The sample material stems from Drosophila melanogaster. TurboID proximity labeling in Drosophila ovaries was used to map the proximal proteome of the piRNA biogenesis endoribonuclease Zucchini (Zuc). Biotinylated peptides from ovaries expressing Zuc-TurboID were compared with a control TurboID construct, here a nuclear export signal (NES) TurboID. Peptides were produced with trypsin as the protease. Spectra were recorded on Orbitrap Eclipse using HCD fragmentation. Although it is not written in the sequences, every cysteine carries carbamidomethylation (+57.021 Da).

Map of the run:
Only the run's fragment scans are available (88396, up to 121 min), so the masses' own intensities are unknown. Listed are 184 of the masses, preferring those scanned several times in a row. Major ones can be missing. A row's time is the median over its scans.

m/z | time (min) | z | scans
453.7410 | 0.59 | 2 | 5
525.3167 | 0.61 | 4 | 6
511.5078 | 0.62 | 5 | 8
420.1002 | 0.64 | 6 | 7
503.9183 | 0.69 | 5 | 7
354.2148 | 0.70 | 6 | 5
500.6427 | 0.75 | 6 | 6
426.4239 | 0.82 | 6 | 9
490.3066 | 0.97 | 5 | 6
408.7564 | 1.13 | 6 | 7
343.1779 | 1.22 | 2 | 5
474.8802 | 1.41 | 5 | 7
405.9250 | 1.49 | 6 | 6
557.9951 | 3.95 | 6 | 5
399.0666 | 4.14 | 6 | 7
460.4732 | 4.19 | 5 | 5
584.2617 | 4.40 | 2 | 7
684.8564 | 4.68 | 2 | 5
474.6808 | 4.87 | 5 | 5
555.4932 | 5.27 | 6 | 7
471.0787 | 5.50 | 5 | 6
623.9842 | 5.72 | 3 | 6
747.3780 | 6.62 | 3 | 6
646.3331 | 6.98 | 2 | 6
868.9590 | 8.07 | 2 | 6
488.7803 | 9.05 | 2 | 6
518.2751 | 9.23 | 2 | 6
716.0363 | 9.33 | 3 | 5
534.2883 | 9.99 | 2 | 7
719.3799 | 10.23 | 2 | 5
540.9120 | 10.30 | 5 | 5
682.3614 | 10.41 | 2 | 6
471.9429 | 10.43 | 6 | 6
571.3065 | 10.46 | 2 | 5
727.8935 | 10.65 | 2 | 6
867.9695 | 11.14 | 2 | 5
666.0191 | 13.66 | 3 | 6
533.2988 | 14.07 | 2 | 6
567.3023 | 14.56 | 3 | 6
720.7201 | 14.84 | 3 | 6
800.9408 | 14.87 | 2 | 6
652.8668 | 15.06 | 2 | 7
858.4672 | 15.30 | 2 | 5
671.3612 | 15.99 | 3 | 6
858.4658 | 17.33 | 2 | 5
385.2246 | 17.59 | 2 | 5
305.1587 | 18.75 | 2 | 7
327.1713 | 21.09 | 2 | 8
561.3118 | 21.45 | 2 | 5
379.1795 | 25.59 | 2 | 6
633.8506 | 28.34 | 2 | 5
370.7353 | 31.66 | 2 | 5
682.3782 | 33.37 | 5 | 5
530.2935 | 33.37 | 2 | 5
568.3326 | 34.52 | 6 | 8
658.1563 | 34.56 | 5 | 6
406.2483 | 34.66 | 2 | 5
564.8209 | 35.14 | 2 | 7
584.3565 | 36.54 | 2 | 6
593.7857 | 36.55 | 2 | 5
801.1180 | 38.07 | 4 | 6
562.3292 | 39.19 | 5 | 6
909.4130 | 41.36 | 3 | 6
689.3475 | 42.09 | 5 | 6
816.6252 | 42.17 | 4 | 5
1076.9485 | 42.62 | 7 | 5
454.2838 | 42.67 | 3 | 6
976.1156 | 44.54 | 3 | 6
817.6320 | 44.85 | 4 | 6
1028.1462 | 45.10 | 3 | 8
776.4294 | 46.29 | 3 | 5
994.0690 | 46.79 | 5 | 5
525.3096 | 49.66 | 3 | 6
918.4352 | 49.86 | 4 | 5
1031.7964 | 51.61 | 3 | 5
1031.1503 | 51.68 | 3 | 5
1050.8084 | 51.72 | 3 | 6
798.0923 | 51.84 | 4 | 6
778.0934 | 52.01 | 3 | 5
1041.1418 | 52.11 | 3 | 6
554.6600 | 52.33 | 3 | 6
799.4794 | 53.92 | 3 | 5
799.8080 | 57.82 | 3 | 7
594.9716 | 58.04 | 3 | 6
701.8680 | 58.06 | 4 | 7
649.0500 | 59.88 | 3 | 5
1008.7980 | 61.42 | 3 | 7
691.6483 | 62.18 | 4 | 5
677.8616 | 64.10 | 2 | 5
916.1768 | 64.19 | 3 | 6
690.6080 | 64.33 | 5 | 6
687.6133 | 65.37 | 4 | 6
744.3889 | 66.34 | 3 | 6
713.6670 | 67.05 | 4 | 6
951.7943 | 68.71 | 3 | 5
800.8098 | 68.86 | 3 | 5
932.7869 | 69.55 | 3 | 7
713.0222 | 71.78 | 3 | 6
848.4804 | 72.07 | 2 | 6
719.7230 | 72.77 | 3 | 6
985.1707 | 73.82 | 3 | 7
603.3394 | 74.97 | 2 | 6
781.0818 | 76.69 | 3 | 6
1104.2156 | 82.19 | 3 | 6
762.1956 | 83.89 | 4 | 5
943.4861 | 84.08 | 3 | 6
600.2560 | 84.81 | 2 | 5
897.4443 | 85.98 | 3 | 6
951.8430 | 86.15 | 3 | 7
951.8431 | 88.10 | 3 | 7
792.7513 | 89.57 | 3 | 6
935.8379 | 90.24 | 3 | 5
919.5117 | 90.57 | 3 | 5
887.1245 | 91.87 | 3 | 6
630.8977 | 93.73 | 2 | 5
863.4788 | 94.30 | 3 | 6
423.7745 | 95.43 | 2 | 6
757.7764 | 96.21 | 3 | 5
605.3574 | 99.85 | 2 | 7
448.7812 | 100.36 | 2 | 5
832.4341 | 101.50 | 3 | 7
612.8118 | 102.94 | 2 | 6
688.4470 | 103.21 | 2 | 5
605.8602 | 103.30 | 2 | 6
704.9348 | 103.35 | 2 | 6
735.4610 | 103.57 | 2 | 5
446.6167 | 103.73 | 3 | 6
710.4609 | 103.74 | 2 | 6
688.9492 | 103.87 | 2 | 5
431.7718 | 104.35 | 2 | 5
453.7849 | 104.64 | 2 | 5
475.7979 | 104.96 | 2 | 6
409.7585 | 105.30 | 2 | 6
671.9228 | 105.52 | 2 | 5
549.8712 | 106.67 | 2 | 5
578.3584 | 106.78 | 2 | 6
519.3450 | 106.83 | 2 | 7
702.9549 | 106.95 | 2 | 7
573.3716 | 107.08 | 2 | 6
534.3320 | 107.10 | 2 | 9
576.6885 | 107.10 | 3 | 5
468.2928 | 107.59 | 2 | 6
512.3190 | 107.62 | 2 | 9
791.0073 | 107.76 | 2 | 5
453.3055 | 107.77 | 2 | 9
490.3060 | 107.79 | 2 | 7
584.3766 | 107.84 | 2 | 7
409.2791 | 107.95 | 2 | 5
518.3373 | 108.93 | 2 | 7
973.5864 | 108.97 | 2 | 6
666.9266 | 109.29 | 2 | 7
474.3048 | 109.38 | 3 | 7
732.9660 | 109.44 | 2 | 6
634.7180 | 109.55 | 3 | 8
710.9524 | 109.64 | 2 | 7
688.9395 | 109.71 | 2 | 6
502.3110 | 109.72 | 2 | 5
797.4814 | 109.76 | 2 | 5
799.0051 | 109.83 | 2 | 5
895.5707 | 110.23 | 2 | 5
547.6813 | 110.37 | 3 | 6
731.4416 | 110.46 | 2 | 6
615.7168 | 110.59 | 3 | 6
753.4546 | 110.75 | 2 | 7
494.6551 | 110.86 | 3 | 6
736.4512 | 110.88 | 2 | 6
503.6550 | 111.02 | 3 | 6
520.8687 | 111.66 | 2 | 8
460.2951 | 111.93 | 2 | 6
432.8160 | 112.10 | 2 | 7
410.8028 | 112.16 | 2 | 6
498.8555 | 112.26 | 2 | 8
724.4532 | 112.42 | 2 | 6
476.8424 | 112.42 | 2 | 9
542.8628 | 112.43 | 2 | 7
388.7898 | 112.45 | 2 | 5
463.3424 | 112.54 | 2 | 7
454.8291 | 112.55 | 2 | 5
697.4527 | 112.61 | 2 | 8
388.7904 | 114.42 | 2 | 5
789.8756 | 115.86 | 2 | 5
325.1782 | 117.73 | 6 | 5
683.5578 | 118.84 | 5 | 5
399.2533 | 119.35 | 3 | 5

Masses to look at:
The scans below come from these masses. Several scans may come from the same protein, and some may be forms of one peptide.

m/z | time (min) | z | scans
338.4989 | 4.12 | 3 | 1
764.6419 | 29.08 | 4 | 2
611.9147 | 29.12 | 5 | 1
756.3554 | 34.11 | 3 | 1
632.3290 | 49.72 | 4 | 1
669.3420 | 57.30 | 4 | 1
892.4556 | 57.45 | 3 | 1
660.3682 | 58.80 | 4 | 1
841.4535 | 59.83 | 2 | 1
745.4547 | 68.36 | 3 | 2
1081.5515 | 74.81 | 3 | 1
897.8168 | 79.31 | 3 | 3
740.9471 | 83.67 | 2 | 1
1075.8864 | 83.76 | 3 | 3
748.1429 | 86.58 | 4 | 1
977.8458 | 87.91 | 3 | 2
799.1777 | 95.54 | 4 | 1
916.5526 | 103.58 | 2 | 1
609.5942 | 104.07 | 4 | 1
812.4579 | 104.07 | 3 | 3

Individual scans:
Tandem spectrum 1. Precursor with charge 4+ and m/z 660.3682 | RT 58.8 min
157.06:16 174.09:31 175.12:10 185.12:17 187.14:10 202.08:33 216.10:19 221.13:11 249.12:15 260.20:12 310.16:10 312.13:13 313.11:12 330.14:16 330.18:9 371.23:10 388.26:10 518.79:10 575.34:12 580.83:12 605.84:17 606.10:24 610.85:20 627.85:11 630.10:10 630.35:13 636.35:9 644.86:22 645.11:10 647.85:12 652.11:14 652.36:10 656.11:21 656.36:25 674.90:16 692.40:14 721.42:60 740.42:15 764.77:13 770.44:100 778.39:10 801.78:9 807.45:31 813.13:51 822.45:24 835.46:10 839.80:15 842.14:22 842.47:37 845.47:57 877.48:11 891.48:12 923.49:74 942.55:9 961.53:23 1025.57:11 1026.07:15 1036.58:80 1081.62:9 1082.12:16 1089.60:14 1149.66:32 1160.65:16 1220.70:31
Proposed sequence: NSQFSNVRLLMKAIITYRDQLK [very high, 99%]
Labelled peaks: 770.44 y19 3+, 1036.58 y8, 923.49 y7, 721.42 y18 3+, 813.13 y20 3+, 842.47 y21 3+ isotope, 202.08 b2, 1149.66 y9, 174.09 a2, 1220.70 y10, 656.36 precursor-NH3 4+ isotope, 822.45 y6, 842.14 y21 3+, 656.11 precursor-NH3 4+, 610.85 y10 2+, 216.10 internal-SQ, 1082.12 y18 2+ isotope, 674.90 y11 2+, 330.14 b3, 740.42 y12 2+, 692.40 y17 3+, 312.13 b3-H2O, 575.34 y9 2+, 260.20 y2, 313.11 b3-NH3, 388.26 y3, 518.79 y8 2+, 371.23 y3-NH3, 1081.62 y18 2+

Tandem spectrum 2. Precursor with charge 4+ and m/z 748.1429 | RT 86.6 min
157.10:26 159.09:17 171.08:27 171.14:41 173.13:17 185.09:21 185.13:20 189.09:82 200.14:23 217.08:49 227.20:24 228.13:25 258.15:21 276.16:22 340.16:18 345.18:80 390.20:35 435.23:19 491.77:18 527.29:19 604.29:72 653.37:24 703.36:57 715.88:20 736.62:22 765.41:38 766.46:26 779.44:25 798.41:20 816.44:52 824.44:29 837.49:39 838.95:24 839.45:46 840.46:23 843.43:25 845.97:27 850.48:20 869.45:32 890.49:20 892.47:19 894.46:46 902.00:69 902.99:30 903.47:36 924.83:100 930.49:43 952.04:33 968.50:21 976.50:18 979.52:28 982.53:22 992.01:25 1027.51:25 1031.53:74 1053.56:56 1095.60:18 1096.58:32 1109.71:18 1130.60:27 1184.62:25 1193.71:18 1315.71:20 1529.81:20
Proposed sequence: SEPSRLQALAM(ox)QFVDK(ac)VTNLVDVNEK [high, 90%]
Labelled peaks: 189.09 a2, 1031.53 y9, 604.29 y5, 703.36 y6, 1053.56 b10, 816.44 y7, 217.08 b2, 930.49 y8, 390.20 y3, 869.45 b8, 1130.60 y10, 1184.62 b21-H2O 2+, 653.37 internal-PSRLQA, 982.53 b9, 276.16 y2, 258.15 y2-H2O, 798.41 b7, 527.29 b10 2+, 435.23 b8 2+, 491.77 b9 2+

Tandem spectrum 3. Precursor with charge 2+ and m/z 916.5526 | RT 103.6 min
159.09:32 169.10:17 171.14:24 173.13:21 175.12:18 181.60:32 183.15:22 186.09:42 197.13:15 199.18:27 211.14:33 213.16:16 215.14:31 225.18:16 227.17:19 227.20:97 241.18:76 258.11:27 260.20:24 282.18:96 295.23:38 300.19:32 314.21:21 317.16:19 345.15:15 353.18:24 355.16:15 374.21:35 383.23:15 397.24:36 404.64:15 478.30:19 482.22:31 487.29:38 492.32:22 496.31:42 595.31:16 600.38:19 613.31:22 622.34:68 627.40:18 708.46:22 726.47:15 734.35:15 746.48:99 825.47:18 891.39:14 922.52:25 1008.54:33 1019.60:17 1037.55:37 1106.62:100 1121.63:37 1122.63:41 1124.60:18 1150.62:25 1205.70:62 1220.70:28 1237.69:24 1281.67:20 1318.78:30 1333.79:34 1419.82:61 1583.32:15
Proposed sequence: VSLITLVSCLPLYIIK [very high, 99%]
Labelled peaks: 1106.62 y9, 746.48 y6, 282.18 b3-H2O, 1205.70 y10, 1419.82 y12, 496.31 b5-H2O, 487.29 internal-LPLY, 374.21 internal-PLY, 300.19 b3, 1318.78 y11, 260.20 y2, 708.46 b7-H2O, 314.21 internal-SLI, 600.38 internal-PLYII, 627.40 b6, 169.10 b2-H2O, 1019.60 y8, 726.47 b7

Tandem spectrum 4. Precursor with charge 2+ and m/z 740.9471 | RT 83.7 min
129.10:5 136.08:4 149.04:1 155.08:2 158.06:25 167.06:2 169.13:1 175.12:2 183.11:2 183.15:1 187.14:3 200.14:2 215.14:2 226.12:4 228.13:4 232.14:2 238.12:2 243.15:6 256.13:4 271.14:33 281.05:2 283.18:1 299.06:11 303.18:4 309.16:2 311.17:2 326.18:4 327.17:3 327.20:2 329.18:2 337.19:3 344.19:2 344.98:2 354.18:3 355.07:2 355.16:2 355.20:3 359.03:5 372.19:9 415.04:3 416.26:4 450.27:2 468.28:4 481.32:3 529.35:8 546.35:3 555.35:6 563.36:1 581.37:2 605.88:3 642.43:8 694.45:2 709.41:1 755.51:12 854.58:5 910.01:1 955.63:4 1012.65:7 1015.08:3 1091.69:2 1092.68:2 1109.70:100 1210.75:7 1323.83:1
Proposed sequence: unidentified

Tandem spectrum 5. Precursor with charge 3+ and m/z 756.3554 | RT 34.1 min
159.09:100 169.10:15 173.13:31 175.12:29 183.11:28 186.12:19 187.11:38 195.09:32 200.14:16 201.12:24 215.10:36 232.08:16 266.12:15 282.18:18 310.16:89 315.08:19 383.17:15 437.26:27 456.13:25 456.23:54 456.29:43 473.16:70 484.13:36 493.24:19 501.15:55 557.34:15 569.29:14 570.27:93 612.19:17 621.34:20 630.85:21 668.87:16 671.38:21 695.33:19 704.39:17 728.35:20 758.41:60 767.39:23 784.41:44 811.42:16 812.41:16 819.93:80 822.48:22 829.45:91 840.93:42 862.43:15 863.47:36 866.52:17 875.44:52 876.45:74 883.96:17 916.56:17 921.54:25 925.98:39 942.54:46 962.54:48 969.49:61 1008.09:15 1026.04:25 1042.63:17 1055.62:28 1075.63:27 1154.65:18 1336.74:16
Proposed sequence: CGN(-nh3)WQACANFIVNKKMNTK [moderate, 70%]
Labelled peaks: 159.09 imm. W, 819.93 y14 2+, 473.16 a4, 501.15 b4, 875.44 y15-NH3 2+, 962.54 y8, 784.41 y13 2+, 863.47 y7, 484.13 b4-NH3, 1075.63 y9, 621.34 y5, 493.24 y4, 315.08 b3, 704.39 y12 2+, 883.96 y15 2+, 612.19 b5-NH3, 1336.74 y11, 668.87 y11 2+

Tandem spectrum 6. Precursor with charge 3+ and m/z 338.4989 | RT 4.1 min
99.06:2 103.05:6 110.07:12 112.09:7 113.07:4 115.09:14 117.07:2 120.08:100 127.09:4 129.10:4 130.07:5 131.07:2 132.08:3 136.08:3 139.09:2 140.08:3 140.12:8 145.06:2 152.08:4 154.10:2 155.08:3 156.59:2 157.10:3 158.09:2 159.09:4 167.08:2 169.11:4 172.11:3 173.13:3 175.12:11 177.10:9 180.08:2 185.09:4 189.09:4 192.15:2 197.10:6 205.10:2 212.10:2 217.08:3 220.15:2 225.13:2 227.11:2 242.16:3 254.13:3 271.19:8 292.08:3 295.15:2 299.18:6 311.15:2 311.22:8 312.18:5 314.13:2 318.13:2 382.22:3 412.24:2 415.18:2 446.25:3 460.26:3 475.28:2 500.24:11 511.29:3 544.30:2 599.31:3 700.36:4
Proposed sequence: PSETVGMHR [very high, 99%]
Labelled peaks: 110.07 imm. H, 175.12 y1, 500.24 y4, 112.09 imm. R-NH3, 312.18 y2, 700.36 y6, 185.09 b2, 599.31 y5, 157.10 a2, 167.08 b2-H2O, 415.18 b4, 295.15 y2-NH3, 158.09 y1-NH3, 314.13 b3, 156.59 y2 2+

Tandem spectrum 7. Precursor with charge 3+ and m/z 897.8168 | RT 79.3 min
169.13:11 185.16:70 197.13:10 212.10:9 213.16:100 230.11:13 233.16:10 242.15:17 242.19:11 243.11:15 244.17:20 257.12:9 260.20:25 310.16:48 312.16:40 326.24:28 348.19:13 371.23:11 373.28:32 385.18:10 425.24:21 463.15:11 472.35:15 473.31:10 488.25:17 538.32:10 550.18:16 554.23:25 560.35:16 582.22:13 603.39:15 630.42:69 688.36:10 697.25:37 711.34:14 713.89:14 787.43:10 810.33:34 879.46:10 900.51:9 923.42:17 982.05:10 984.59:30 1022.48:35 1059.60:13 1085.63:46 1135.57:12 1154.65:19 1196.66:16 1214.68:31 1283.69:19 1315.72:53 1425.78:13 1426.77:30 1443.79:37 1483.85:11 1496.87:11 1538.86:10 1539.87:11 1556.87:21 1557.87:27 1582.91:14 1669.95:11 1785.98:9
Proposed sequence: LTYPQIFAAGALAGVCSALVTVPTDR [low, 60%]
Labelled peaks: 488.25 y4, 688.36 y6, 879.46 y18 2+, 197.13 b2-H2O, 787.43 y7, 900.51 y8

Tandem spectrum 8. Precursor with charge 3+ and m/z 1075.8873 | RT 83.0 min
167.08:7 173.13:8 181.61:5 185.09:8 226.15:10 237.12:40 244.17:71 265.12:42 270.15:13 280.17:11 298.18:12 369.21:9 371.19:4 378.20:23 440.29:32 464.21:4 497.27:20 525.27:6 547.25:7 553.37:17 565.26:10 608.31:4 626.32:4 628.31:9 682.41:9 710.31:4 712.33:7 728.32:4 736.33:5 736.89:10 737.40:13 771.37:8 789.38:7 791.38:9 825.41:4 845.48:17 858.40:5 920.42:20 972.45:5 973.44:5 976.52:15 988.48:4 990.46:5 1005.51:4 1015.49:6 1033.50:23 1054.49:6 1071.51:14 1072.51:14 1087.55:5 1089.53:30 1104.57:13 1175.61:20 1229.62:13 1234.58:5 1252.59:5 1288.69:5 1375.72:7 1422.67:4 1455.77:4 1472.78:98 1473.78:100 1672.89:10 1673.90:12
Proposed sequence: TYLFTYSNVYTSISIPSLAQMYELPVPK [very high, 99%]
Labelled peaks: 1473.78 y13 isotope, 1472.78 y13, 244.17 y2, 265.12 b2, 237.12 a2, 440.29 y4, 1089.53 b9, 378.20 b3, 497.27 a4, 1175.61 y10, 553.37 y5, 845.48 y7, 976.52 y8, 1072.51 b9-H2O isotope, 1071.51 b9-H2O, 1104.57 y9, 737.40 y13 2+ isotope, 298.18 internal-SIP, 1673.90 y15 isotope, 280.17 internal-SIP-H2O, 736.89 y13 2+, 1672.89 y15, 226.15 y2-H2O, 628.31 internal-PSLAQM, 682.41 y6, 369.21 internal-PSLA, 771.37 b6-H2O, 185.09 internal-PS, 1375.72 y12, 789.38 b6, 167.08 internal-PS-H2O, 525.27 b4, 1288.69 y11, 990.46 b8, 1234.58 b10-H2O, 1087.55 y9-NH3, 858.40 b7-H2O, 1252.59 b10, 972.45 b8-H2O, 608.31 b5-H2O, 464.21 internal-YSNV, 626.32 b5, 1422.67 b12-H2O

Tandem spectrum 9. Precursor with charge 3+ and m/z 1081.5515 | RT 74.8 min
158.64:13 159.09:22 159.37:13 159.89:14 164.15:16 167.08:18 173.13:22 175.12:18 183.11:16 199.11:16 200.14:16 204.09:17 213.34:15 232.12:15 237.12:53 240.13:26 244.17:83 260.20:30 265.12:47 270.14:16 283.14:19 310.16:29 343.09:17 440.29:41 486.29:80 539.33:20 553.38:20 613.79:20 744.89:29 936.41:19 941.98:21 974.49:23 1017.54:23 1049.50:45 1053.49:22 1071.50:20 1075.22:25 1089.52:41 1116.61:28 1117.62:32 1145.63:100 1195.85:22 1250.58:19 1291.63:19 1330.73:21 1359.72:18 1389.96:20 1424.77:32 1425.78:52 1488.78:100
Proposed sequence: TYLFTYSNVYTSISIPSLAQM(ox)YELPVPK selected as M+1 [low, 60%]
Labelled peaks: 1488.78 y13, 244.17 y2, 237.12 a2, 1425.78 y13-CH4SO isotope, 265.12 b2, 440.29 y4, 1089.52 b9, 1424.77 y13-CH4SO, 744.89 y13 2+, 974.49 y8-H2O, 1071.50 b9-H2O

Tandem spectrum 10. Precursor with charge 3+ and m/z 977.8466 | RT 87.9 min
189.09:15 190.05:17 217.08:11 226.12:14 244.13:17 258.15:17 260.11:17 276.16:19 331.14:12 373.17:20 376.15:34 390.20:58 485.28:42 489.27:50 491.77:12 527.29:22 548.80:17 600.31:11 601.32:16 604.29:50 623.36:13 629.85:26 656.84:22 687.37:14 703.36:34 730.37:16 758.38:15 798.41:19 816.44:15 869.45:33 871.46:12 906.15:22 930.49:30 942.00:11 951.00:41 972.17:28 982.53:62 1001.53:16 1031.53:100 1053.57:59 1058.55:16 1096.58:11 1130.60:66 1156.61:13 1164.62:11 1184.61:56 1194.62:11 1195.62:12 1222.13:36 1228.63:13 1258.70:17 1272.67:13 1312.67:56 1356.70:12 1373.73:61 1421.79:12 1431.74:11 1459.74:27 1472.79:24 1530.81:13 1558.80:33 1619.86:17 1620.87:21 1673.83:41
Against scan 2, this peptide measures about 58.02 Da lighter. Shared peaks include scan 2's y2, y3, y5, y6, y7, y8, y9 and y10.
Proposed sequence: SEPSRLQALAMQFVDKVTNLVDVNEK [very high, 99%]
Labelled peaks: 1031.53 y9, 1130.60 y10, 982.53 b9, 1373.73 y12, 1053.57 b10, 390.20 y3, 1312.67 b12, 1184.61 b11, 489.27 y4, 604.29 y5, 485.28 internal-SRLQ, 1673.83 b15, 951.00 b17 2+, 1222.13 b22 2+, 703.36 y6, 869.45 b8, 1558.80 b14, 930.49 y8, 972.17 precursor-NH3 3+, 1459.74 b13, 629.85 y11 2+, 1472.79 y13, 656.84 b12 2+, 527.29 b10 2+, 1620.87 y14 isotope, 373.17 y3-NH3, 798.41 b7, 276.16 y2, 1258.70 y11, 258.15 y2-H2O, 260.11 internal-MQ, 244.13 internal-DK, 1619.86 y14, 1058.55 b19 2+, 730.37 b13 2+, 1001.53 b18 2+, 816.44 y7, 189.09 a2, 687.37 y12 2+, 1530.81 a14, 1156.61 a11, 331.14 internal-AMQ, 491.77 b9 2+, 1356.70 y12-NH3, 217.08 b2, 1431.74 a13, 1164.62 b21 2+, 942.00 b17-H2O 2+

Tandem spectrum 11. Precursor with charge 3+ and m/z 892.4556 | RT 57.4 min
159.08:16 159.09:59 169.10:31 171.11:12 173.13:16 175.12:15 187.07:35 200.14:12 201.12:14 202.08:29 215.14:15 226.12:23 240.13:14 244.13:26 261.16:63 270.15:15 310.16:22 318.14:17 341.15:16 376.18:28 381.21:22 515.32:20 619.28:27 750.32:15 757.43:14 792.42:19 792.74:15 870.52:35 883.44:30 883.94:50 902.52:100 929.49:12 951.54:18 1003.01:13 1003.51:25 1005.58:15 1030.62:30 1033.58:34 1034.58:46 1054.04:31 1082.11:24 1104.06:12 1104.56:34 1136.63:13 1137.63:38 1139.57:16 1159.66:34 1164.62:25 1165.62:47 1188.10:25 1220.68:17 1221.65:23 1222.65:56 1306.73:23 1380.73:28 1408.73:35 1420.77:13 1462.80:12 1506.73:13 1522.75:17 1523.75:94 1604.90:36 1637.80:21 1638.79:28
Proposed sequence: GELPATTSTSVDVMDKLCKFIYAK selected as M+1 [high, 90%]
Labelled peaks: 187.07 b2, 1104.56 y19 2+ isotope, 1003.51 y17 2+ isotope, 1188.10 y21 2+, 381.21 y3, 159.08 a2, 1139.57 y20 2+, 201.12 y2-NH3, 1003.01 y17 2+, 929.49 y7, 200.14 y2-H2O, 1104.06 y19 2+

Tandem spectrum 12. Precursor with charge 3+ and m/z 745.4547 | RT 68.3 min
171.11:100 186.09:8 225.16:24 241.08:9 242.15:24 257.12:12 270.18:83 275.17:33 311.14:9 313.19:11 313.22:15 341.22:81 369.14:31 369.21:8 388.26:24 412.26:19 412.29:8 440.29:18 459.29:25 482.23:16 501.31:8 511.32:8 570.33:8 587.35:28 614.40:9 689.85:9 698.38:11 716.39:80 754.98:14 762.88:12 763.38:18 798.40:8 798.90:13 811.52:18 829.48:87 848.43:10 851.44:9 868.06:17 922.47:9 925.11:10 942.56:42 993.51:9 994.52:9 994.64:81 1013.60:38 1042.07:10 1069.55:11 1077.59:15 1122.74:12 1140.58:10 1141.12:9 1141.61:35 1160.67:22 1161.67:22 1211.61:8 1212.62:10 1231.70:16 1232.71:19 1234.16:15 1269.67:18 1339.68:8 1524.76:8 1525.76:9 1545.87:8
Proposed sequence: EEQLLLSVSLKPAVILVVQR [high, 90%]
Labelled peaks: 994.64 y9, 369.14 b3-H2O, 811.52 y15 2+, 868.06 y16 2+, 482.23 b4-H2O, 754.98 y14 2+, 1122.74 y10, 614.40 y5, 241.08 b2-H2O, 501.31 y4
Likely co-fragmented peptide: AVVAVAGQGAAASNHKEALAFAILEQALGAK (4+), giving 171.11 b2, 270.18 b3, 275.17 y3, 341.22 b4, 388.26 y4, 440.29 b5, 459.29 y5, 511.32 b6, 587.35 y6, 716.39 y7, 829.48 y8, 942.56 y9, 1013.60 y10, 1160.67 y11, 1231.70 y12

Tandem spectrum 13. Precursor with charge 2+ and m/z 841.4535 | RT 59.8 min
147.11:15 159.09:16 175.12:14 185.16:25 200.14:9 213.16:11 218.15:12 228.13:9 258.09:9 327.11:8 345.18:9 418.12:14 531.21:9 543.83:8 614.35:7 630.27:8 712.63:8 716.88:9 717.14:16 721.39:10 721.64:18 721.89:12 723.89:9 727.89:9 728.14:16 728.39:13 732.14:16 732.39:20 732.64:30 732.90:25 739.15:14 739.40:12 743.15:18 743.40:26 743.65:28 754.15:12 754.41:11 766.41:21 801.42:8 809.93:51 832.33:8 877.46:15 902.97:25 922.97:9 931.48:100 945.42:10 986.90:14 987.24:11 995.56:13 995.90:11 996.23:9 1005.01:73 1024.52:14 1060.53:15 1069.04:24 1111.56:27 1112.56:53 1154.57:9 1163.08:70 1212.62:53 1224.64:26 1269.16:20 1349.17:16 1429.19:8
Proposed sequence: LSSGILSFSIVNASMR [high, 90%]
Labelled peaks: 1111.56 y10, 1224.64 y11, 732.90 y14-H2O 2+ isotope, 732.39 y14-H2O 2+, 877.46 y8, 1024.52 y9, 175.12 y1, 345.18 b4

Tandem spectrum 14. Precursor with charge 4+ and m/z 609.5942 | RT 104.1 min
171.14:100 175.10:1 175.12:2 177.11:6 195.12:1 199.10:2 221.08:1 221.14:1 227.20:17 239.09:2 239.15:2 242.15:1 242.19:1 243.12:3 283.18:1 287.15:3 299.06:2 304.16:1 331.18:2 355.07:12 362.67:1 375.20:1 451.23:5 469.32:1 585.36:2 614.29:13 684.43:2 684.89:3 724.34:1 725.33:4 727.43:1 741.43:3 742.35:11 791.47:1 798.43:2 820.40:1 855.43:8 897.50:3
Proposed sequence: LKDEVNVVKTIELVLQYFER [very high, 99%]
Labelled peaks: 614.29 y4, 742.35 y5, 855.43 y6, 451.23 y3, 725.33 y5-NH3, 741.43 b13 2+, 897.50 b8, 684.89 b12 2+, 798.43 b7, 175.12 y1, 362.67 y5-H2O 2+, 304.16 y2, 724.34 y5-H2O, 242.19 b2

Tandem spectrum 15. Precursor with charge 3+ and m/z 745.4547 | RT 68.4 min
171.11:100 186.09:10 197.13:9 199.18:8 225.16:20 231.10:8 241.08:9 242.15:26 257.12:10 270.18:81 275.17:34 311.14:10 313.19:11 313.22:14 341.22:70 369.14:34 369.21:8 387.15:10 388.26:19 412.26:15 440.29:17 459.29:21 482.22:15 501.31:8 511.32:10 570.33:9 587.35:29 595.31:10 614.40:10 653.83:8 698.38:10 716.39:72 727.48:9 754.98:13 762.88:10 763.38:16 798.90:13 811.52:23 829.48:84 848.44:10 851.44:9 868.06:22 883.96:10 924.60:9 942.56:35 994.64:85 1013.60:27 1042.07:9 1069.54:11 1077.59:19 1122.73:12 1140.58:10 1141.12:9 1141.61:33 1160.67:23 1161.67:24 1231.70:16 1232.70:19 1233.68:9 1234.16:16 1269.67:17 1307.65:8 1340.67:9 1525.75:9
The same precursor as scan 12 and at about the same time. The peaks in common include scan 12's y4, y5, y9, y10, y14 2+, y15 2+ and y16 2+.
Proposed sequence: EEQLLLSVSLKPAVILVVQR [high, 90%]
Labelled peaks: 994.64 y9, 369.14 b3-H2O, 811.52 y15 2+, 868.06 y16 2+, 482.22 b4-H2O, 754.98 y14 2+, 1122.73 y10, 595.31 b5-H2O, 387.15 b3, 614.40 y5, 924.60 y17 2+, 241.08 b2-H2O, 727.48 y6, 231.10 a2, 501.31 y4
Likely co-fragmented peptide: AVVAVAGQGAAASNHKEALAFAILEQALGAK (4+), giving 171.11 b2, 270.18 b3, 275.17 y3, 341.22 b4, 388.26 y4, 440.29 b5, 459.29 y5, 511.32 b6, 587.35 y6, 716.39 y7, 829.48 y8, 942.56 y9, 1013.60 y10, 1160.67 y11, 1231.70 y12

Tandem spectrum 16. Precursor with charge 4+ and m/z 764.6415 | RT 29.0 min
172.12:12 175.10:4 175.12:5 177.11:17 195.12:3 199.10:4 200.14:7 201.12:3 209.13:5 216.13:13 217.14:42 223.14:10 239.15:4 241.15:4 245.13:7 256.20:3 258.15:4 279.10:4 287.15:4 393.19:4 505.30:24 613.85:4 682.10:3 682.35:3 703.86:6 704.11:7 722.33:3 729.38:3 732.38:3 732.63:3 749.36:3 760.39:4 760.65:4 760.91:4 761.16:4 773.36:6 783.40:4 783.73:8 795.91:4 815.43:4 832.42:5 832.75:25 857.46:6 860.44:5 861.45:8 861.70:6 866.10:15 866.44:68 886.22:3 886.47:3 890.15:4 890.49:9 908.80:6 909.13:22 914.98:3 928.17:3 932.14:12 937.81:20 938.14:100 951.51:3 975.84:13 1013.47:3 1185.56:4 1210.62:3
Proposed sequence: MISKTFYQQLRSSERQSLVGPPESMR [high, 90%]
Labelled peaks: 217.14 a2, 937.81 y24 3+, 866.10 y22 3+, 783.73 y20 3+ isotope, 245.13 b2, 908.80 y23 3+, 773.36 y7, 175.12 y1, 832.42 y21 3+, 393.19 y3, 760.65 precursor-NH3 4+ isotope, 783.40 y20 3+, 760.39 precursor-NH3 4+, 1210.62 b21-NH3 2+

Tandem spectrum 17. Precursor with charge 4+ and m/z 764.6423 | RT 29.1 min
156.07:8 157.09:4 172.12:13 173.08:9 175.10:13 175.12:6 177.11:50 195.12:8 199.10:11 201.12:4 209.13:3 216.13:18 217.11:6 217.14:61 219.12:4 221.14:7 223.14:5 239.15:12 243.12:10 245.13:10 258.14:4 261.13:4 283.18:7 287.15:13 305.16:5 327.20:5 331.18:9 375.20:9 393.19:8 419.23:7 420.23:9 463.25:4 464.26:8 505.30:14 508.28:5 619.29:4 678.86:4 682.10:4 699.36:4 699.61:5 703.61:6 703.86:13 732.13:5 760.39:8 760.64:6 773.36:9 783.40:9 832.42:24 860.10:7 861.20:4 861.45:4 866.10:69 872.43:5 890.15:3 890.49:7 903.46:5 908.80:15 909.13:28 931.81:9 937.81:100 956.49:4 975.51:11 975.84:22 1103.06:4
Same precursor as scan 16 and at about the same time. Recurring here: that scan's y1, y3, y7, y20 3+, y21 3+, y22 3+, y23 3+ and y24 3+.
Proposed sequence: MISKTFYQQLRSSERQSLVGPPESMR [high, 90%]
Labelled peaks: 937.81 y24 3+, 866.10 y22 3+, 217.14 a2, 909.13 y23 3+ isotope, 832.42 y21 3+, 975.84 y25 3+ isotope, 216.13 internal-SK, 908.80 y23 3+, 703.86 y24 4+ isotope, 975.51 y25 3+, 245.13 b2, 783.40 y20 3+, 773.36 y7, 760.39 precursor-NH3 4+, 393.19 y3, 175.12 y1, 703.61 y24 4+, 760.64 precursor-NH3 4+ isotope, 872.43 y8, 619.29 y5, 956.49 y17-NH3 2+, 201.12 internal-IS, 678.86 y12 2+

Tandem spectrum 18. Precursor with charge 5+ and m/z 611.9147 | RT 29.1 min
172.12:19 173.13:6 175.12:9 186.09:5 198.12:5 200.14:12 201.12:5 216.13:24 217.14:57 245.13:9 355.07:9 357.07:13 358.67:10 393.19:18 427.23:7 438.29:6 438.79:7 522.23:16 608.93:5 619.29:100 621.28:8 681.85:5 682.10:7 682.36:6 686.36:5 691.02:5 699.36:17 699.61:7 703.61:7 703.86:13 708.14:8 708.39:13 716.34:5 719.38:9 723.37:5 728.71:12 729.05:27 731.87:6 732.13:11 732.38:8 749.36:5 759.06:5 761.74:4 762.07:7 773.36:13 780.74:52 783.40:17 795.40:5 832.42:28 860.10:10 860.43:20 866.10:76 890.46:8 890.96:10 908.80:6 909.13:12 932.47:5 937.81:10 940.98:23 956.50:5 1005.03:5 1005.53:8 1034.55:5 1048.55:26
Same neutral mass as scan 16, in a different charge state and at about the same time. Shared peaks include scan 16's y1, y3, y7, y20 3+, y21 3+, y22 3+, y23 3+ and y24 3+.
Proposed sequence: MISKTFYQQLRSSERQSLVGPPESMR [very high, 99%]
Labelled peaks: 619.29 y5, 866.10 y22 3+, 217.14 a2, 780.74 b20 3+, 832.42 y21 3+, 729.05 y19 3+, 216.13 internal-SK, 393.19 y3, 783.40 y20 3+, 522.23 y4, 773.36 y7, 909.13 y23 3+ isotope, 728.71 b18 3+, 937.81 y24 3+, 358.67 y6 2+, 175.12 y1, 245.13 b2, 762.07 b19 3+ isotope, 173.13 internal-IS-CO, 908.80 y23 3+, 201.12 internal-IS, 716.34 y6, 686.36 y18 3+, 198.12 internal-SK-H2O, 691.02 b17 3+, 761.74 b19 3+

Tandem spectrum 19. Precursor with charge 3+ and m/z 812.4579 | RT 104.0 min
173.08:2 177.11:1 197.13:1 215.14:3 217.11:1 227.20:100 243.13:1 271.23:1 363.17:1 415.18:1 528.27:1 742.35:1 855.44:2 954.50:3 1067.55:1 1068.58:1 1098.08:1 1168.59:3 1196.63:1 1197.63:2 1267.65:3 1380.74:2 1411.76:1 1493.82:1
Proposed sequence: LKDEVNVVKTIELVLQYFER [low, 60%]
Labelled peaks: 954.50 y7, 855.44 y6, 1197.63 y9 isotope, 742.35 y5, 1196.63 y9, 363.17 y5-NH3 2+

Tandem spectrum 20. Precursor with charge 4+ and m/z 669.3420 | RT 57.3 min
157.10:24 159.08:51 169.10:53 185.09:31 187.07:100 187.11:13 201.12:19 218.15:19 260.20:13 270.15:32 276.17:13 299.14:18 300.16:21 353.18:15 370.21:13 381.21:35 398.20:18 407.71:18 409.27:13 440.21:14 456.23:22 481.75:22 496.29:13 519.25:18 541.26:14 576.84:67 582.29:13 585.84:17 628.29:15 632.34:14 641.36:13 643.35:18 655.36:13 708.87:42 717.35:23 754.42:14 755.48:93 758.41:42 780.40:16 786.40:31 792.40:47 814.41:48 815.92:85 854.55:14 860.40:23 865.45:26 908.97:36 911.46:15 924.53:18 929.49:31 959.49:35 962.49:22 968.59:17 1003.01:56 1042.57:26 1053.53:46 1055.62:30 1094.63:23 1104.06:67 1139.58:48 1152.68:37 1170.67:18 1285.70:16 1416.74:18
Proposed sequence: GELPATTSTSVDVMDKLCKFIYAK [very high, 99%]
Labelled peaks: 187.07 b2, 815.92 y13 2+, 1104.06 y19 2+, 1003.01 y17 2+, 169.10 internal-PA, 159.08 a2, 1139.58 y20 2+, 792.40 y21 3+, 1053.53 y18 2+, 708.87 y11 2+, 758.41 y12 2+, 908.97 y15 2+, 381.21 y3, 959.49 y16 2+, 270.15 internal-PAT, 929.49 y7, 865.45 y14 2+, 1042.57 y8, 300.16 b3, 218.15 y2, 201.12 y2-NH3, 1416.74 y11, 643.35 y10 2+, 1170.67 y9, 585.84 y9 2+, 1285.70 y10, 641.36 y5, 187.11 internal-SV

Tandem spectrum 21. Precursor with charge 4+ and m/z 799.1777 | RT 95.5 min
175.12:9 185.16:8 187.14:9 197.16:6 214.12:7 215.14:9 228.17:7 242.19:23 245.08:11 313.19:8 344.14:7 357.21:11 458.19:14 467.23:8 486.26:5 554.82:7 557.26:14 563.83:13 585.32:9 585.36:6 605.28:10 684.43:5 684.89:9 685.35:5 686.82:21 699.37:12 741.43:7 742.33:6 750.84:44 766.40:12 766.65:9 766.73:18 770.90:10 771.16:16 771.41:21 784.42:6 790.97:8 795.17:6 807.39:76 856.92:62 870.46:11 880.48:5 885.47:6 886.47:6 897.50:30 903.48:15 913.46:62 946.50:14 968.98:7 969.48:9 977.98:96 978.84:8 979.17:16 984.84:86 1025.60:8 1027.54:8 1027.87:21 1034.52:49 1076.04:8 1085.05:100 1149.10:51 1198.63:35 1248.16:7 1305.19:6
Compared with scan 14, this peptide measures about 758.33 Da heavier. The peaks in common include that scan's b2, b8, b12 2+, b13 2+ and y1.
Proposed sequence: LKDEVNVVKTIELVLQYFERSGTNNER [very high, 99%]
Labelled peaks: 1085.05 y18 2+, 977.98 y16 2+, 984.84 y25 3+, 807.39 y13 2+, 856.92 y14 2+, 913.46 y15 2+, 1149.10 y19 2+, 1034.52 y17 2+, 750.84 y12 2+, 1198.63 y20 2+, 897.50 b8, 242.19 b2, 771.41 y26 4+ 2nd isotope, 1027.87 y26 3+ isotope, 686.82 y11 2+, 766.73 y19 3+ isotope, 771.16 y26 4+ isotope, 903.48 y23 3+, 458.19 internal-DEVN, 946.50 y24 3+, 563.83 b10 2+, 699.37 b6, 766.40 y19 3+, 870.46 y22 3+, 357.21 b3, 245.08 internal-DE, 770.90 y26 4+, 605.28 y10 2+, 175.12 y1, 684.89 b12 2+, 187.14 internal-TI-CO, 215.14 internal-TI, 969.48 y16-NH3 2+, 585.32 b5, 1025.60 b9, 790.97 b14 2+, 1027.54 y26 3+, 313.19 internal-VNV, 1076.04 y18-H2O 2+, 467.23 y8 2+, 554.82 b10-H2O 2+, 344.14 internal-DEV, 741.43 b13 2+, 214.12 internal-VN, 1248.16 y21 2+, 968.98 y16-H2O 2+, 228.17 internal-VK, 742.33 y12-NH3 2+, 1305.19 y22 2+, 486.26 b4, 880.48 b8-NH3

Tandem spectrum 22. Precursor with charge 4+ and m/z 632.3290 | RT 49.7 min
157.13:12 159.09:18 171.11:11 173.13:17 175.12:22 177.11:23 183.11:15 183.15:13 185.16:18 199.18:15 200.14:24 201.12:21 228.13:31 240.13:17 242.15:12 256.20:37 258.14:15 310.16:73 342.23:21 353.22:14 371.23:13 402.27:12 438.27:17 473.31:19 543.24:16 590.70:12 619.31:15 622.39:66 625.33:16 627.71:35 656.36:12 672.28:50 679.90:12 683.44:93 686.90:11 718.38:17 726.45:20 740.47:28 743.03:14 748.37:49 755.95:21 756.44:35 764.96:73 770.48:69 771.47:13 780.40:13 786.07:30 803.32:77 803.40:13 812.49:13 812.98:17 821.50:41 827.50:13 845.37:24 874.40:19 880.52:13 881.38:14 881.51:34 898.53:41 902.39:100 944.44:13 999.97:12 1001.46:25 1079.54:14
Proposed sequence: unassigned

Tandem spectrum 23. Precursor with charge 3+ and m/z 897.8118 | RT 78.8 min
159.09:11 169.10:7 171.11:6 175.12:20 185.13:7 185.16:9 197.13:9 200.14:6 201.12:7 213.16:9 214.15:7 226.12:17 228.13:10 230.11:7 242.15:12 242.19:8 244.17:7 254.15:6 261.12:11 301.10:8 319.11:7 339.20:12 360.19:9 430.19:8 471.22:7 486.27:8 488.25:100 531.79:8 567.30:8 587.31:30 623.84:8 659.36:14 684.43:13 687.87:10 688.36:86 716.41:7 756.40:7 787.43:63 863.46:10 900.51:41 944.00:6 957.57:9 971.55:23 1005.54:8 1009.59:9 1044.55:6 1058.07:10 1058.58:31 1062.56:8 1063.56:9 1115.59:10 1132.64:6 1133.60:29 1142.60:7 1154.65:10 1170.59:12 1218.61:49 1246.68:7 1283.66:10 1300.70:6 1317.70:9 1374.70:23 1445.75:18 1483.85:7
Proposed sequence: LTYPQIFAAGALAGVCSALVTVPTDR [very high, 99%]
Labelled peaks: 488.25 y4, 688.36 y6, 787.43 y7, 1218.61 y11, 900.51 y8, 1058.58 y10, 587.31 y5, 1133.60 b11, 971.55 y9, 1374.70 y13, 175.12 y1, 1445.75 y14, 226.12 internal-PQ, 339.20 internal-PQI, 242.15 internal-QI, 261.12 internal-YP, 1115.59 b11-H2O, 228.13 internal-AGV, 863.46 b7, 1063.56 b10 isotope, 197.13 b2-H2O, 360.19 b3-H2O, 185.16 internal-LV-CO, 213.16 internal-LV, 301.10 internal-CSA-H2O, 486.27 y9 2+, 1062.56 b10, 1005.54 b9, 201.12 internal-VT, 185.13 internal-AL, 1246.68 b12, 214.15 internal-QI-CO, 319.11 internal-CSA, 471.22 y4-NH3, 1044.55 b10-H2O, 1300.70 b13-NH3

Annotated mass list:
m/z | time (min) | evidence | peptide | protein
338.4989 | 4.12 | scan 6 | PSETVGMHR | eIF3c
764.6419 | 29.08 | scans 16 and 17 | MISKTFYQQLRSSERQSLVGPPESMR | eIF3c
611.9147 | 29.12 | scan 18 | MISKTFYQQLRSSERQSLVGPPESMR | eIF3c
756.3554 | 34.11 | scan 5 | CGN(-nh3)WQACANFIVNKKMNTK (uncertain) | eIF3c, if the peptide is right
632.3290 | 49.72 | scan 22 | not assigned | -
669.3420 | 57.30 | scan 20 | GELPATTSTSVDVMDKLCKFIYAK | eIF3c
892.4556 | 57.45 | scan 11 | GELPATTSTSVDVMDKLCKFIYAK selected as M+1 | eIF3c
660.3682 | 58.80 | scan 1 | NSQFSNVRLLMKAIITYRDQLK | Ge-1
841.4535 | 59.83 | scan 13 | LSSGILSFSIVNASMR | Ge-1
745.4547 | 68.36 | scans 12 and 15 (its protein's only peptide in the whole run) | EEQLLLSVSLKPAVILVVQR | RE57120p (Q7JZ62) (rests on one peptide)
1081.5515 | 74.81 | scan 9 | TYLFTYSNVYTSISIPSLAQM(ox)YELPVPK selected as M+1 (uncertain) | eIF3c, if the peptide is right
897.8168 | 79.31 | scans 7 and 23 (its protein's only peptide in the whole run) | LTYPQIFAAGALAGVCSALVTVPTDR | MME1 (rests on one peptide)
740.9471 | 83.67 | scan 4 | not assigned | -
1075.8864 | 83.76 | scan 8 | TYLFTYSNVYTSISIPSLAQMYELPVPK | eIF3c
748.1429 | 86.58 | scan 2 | SEPSRLQALAM(ox)QFVDK(ac)VTNLVDVNEK | eIF3c
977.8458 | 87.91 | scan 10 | SEPSRLQALAMQFVDKVTNLVDVNEK | eIF3c
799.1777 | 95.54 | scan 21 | LKDEVNVVKTIELVLQYFERSGTNNER | eIF3c
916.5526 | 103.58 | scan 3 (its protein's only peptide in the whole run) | VSLITLVSCLPLYIIK | Phospholipid-transporting ATPase (Q9VK06) (rests on one peptide)
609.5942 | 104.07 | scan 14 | LKDEVNVVKTIELVLQYFER | eIF3c
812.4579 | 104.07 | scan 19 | LKDEVNVVKTIELVLQYFER (uncertain) | eIF3c, if the peptide is right

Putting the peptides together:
- Scans 1 and 13: 2 peptides of Enhancer of mRNA-decapping protein 4 homolog (Ge-1, Q9VKK1). These scans cover residues 481-496 and 1333-1354 of its 1354 residues.
- Scans 2, 6, 8, 10, 11, 14, 16, 17, 18, 20 and 21: 7 peptides of Eukaryotic translation initiation factor 3 subunit C (eIF3c, A1ZAX1). These scans cover residues 450-476, 501-524, 675-700, 756-783 and 804-838 of its 910 residues. Scans 5, 9 and 19 may belong here too.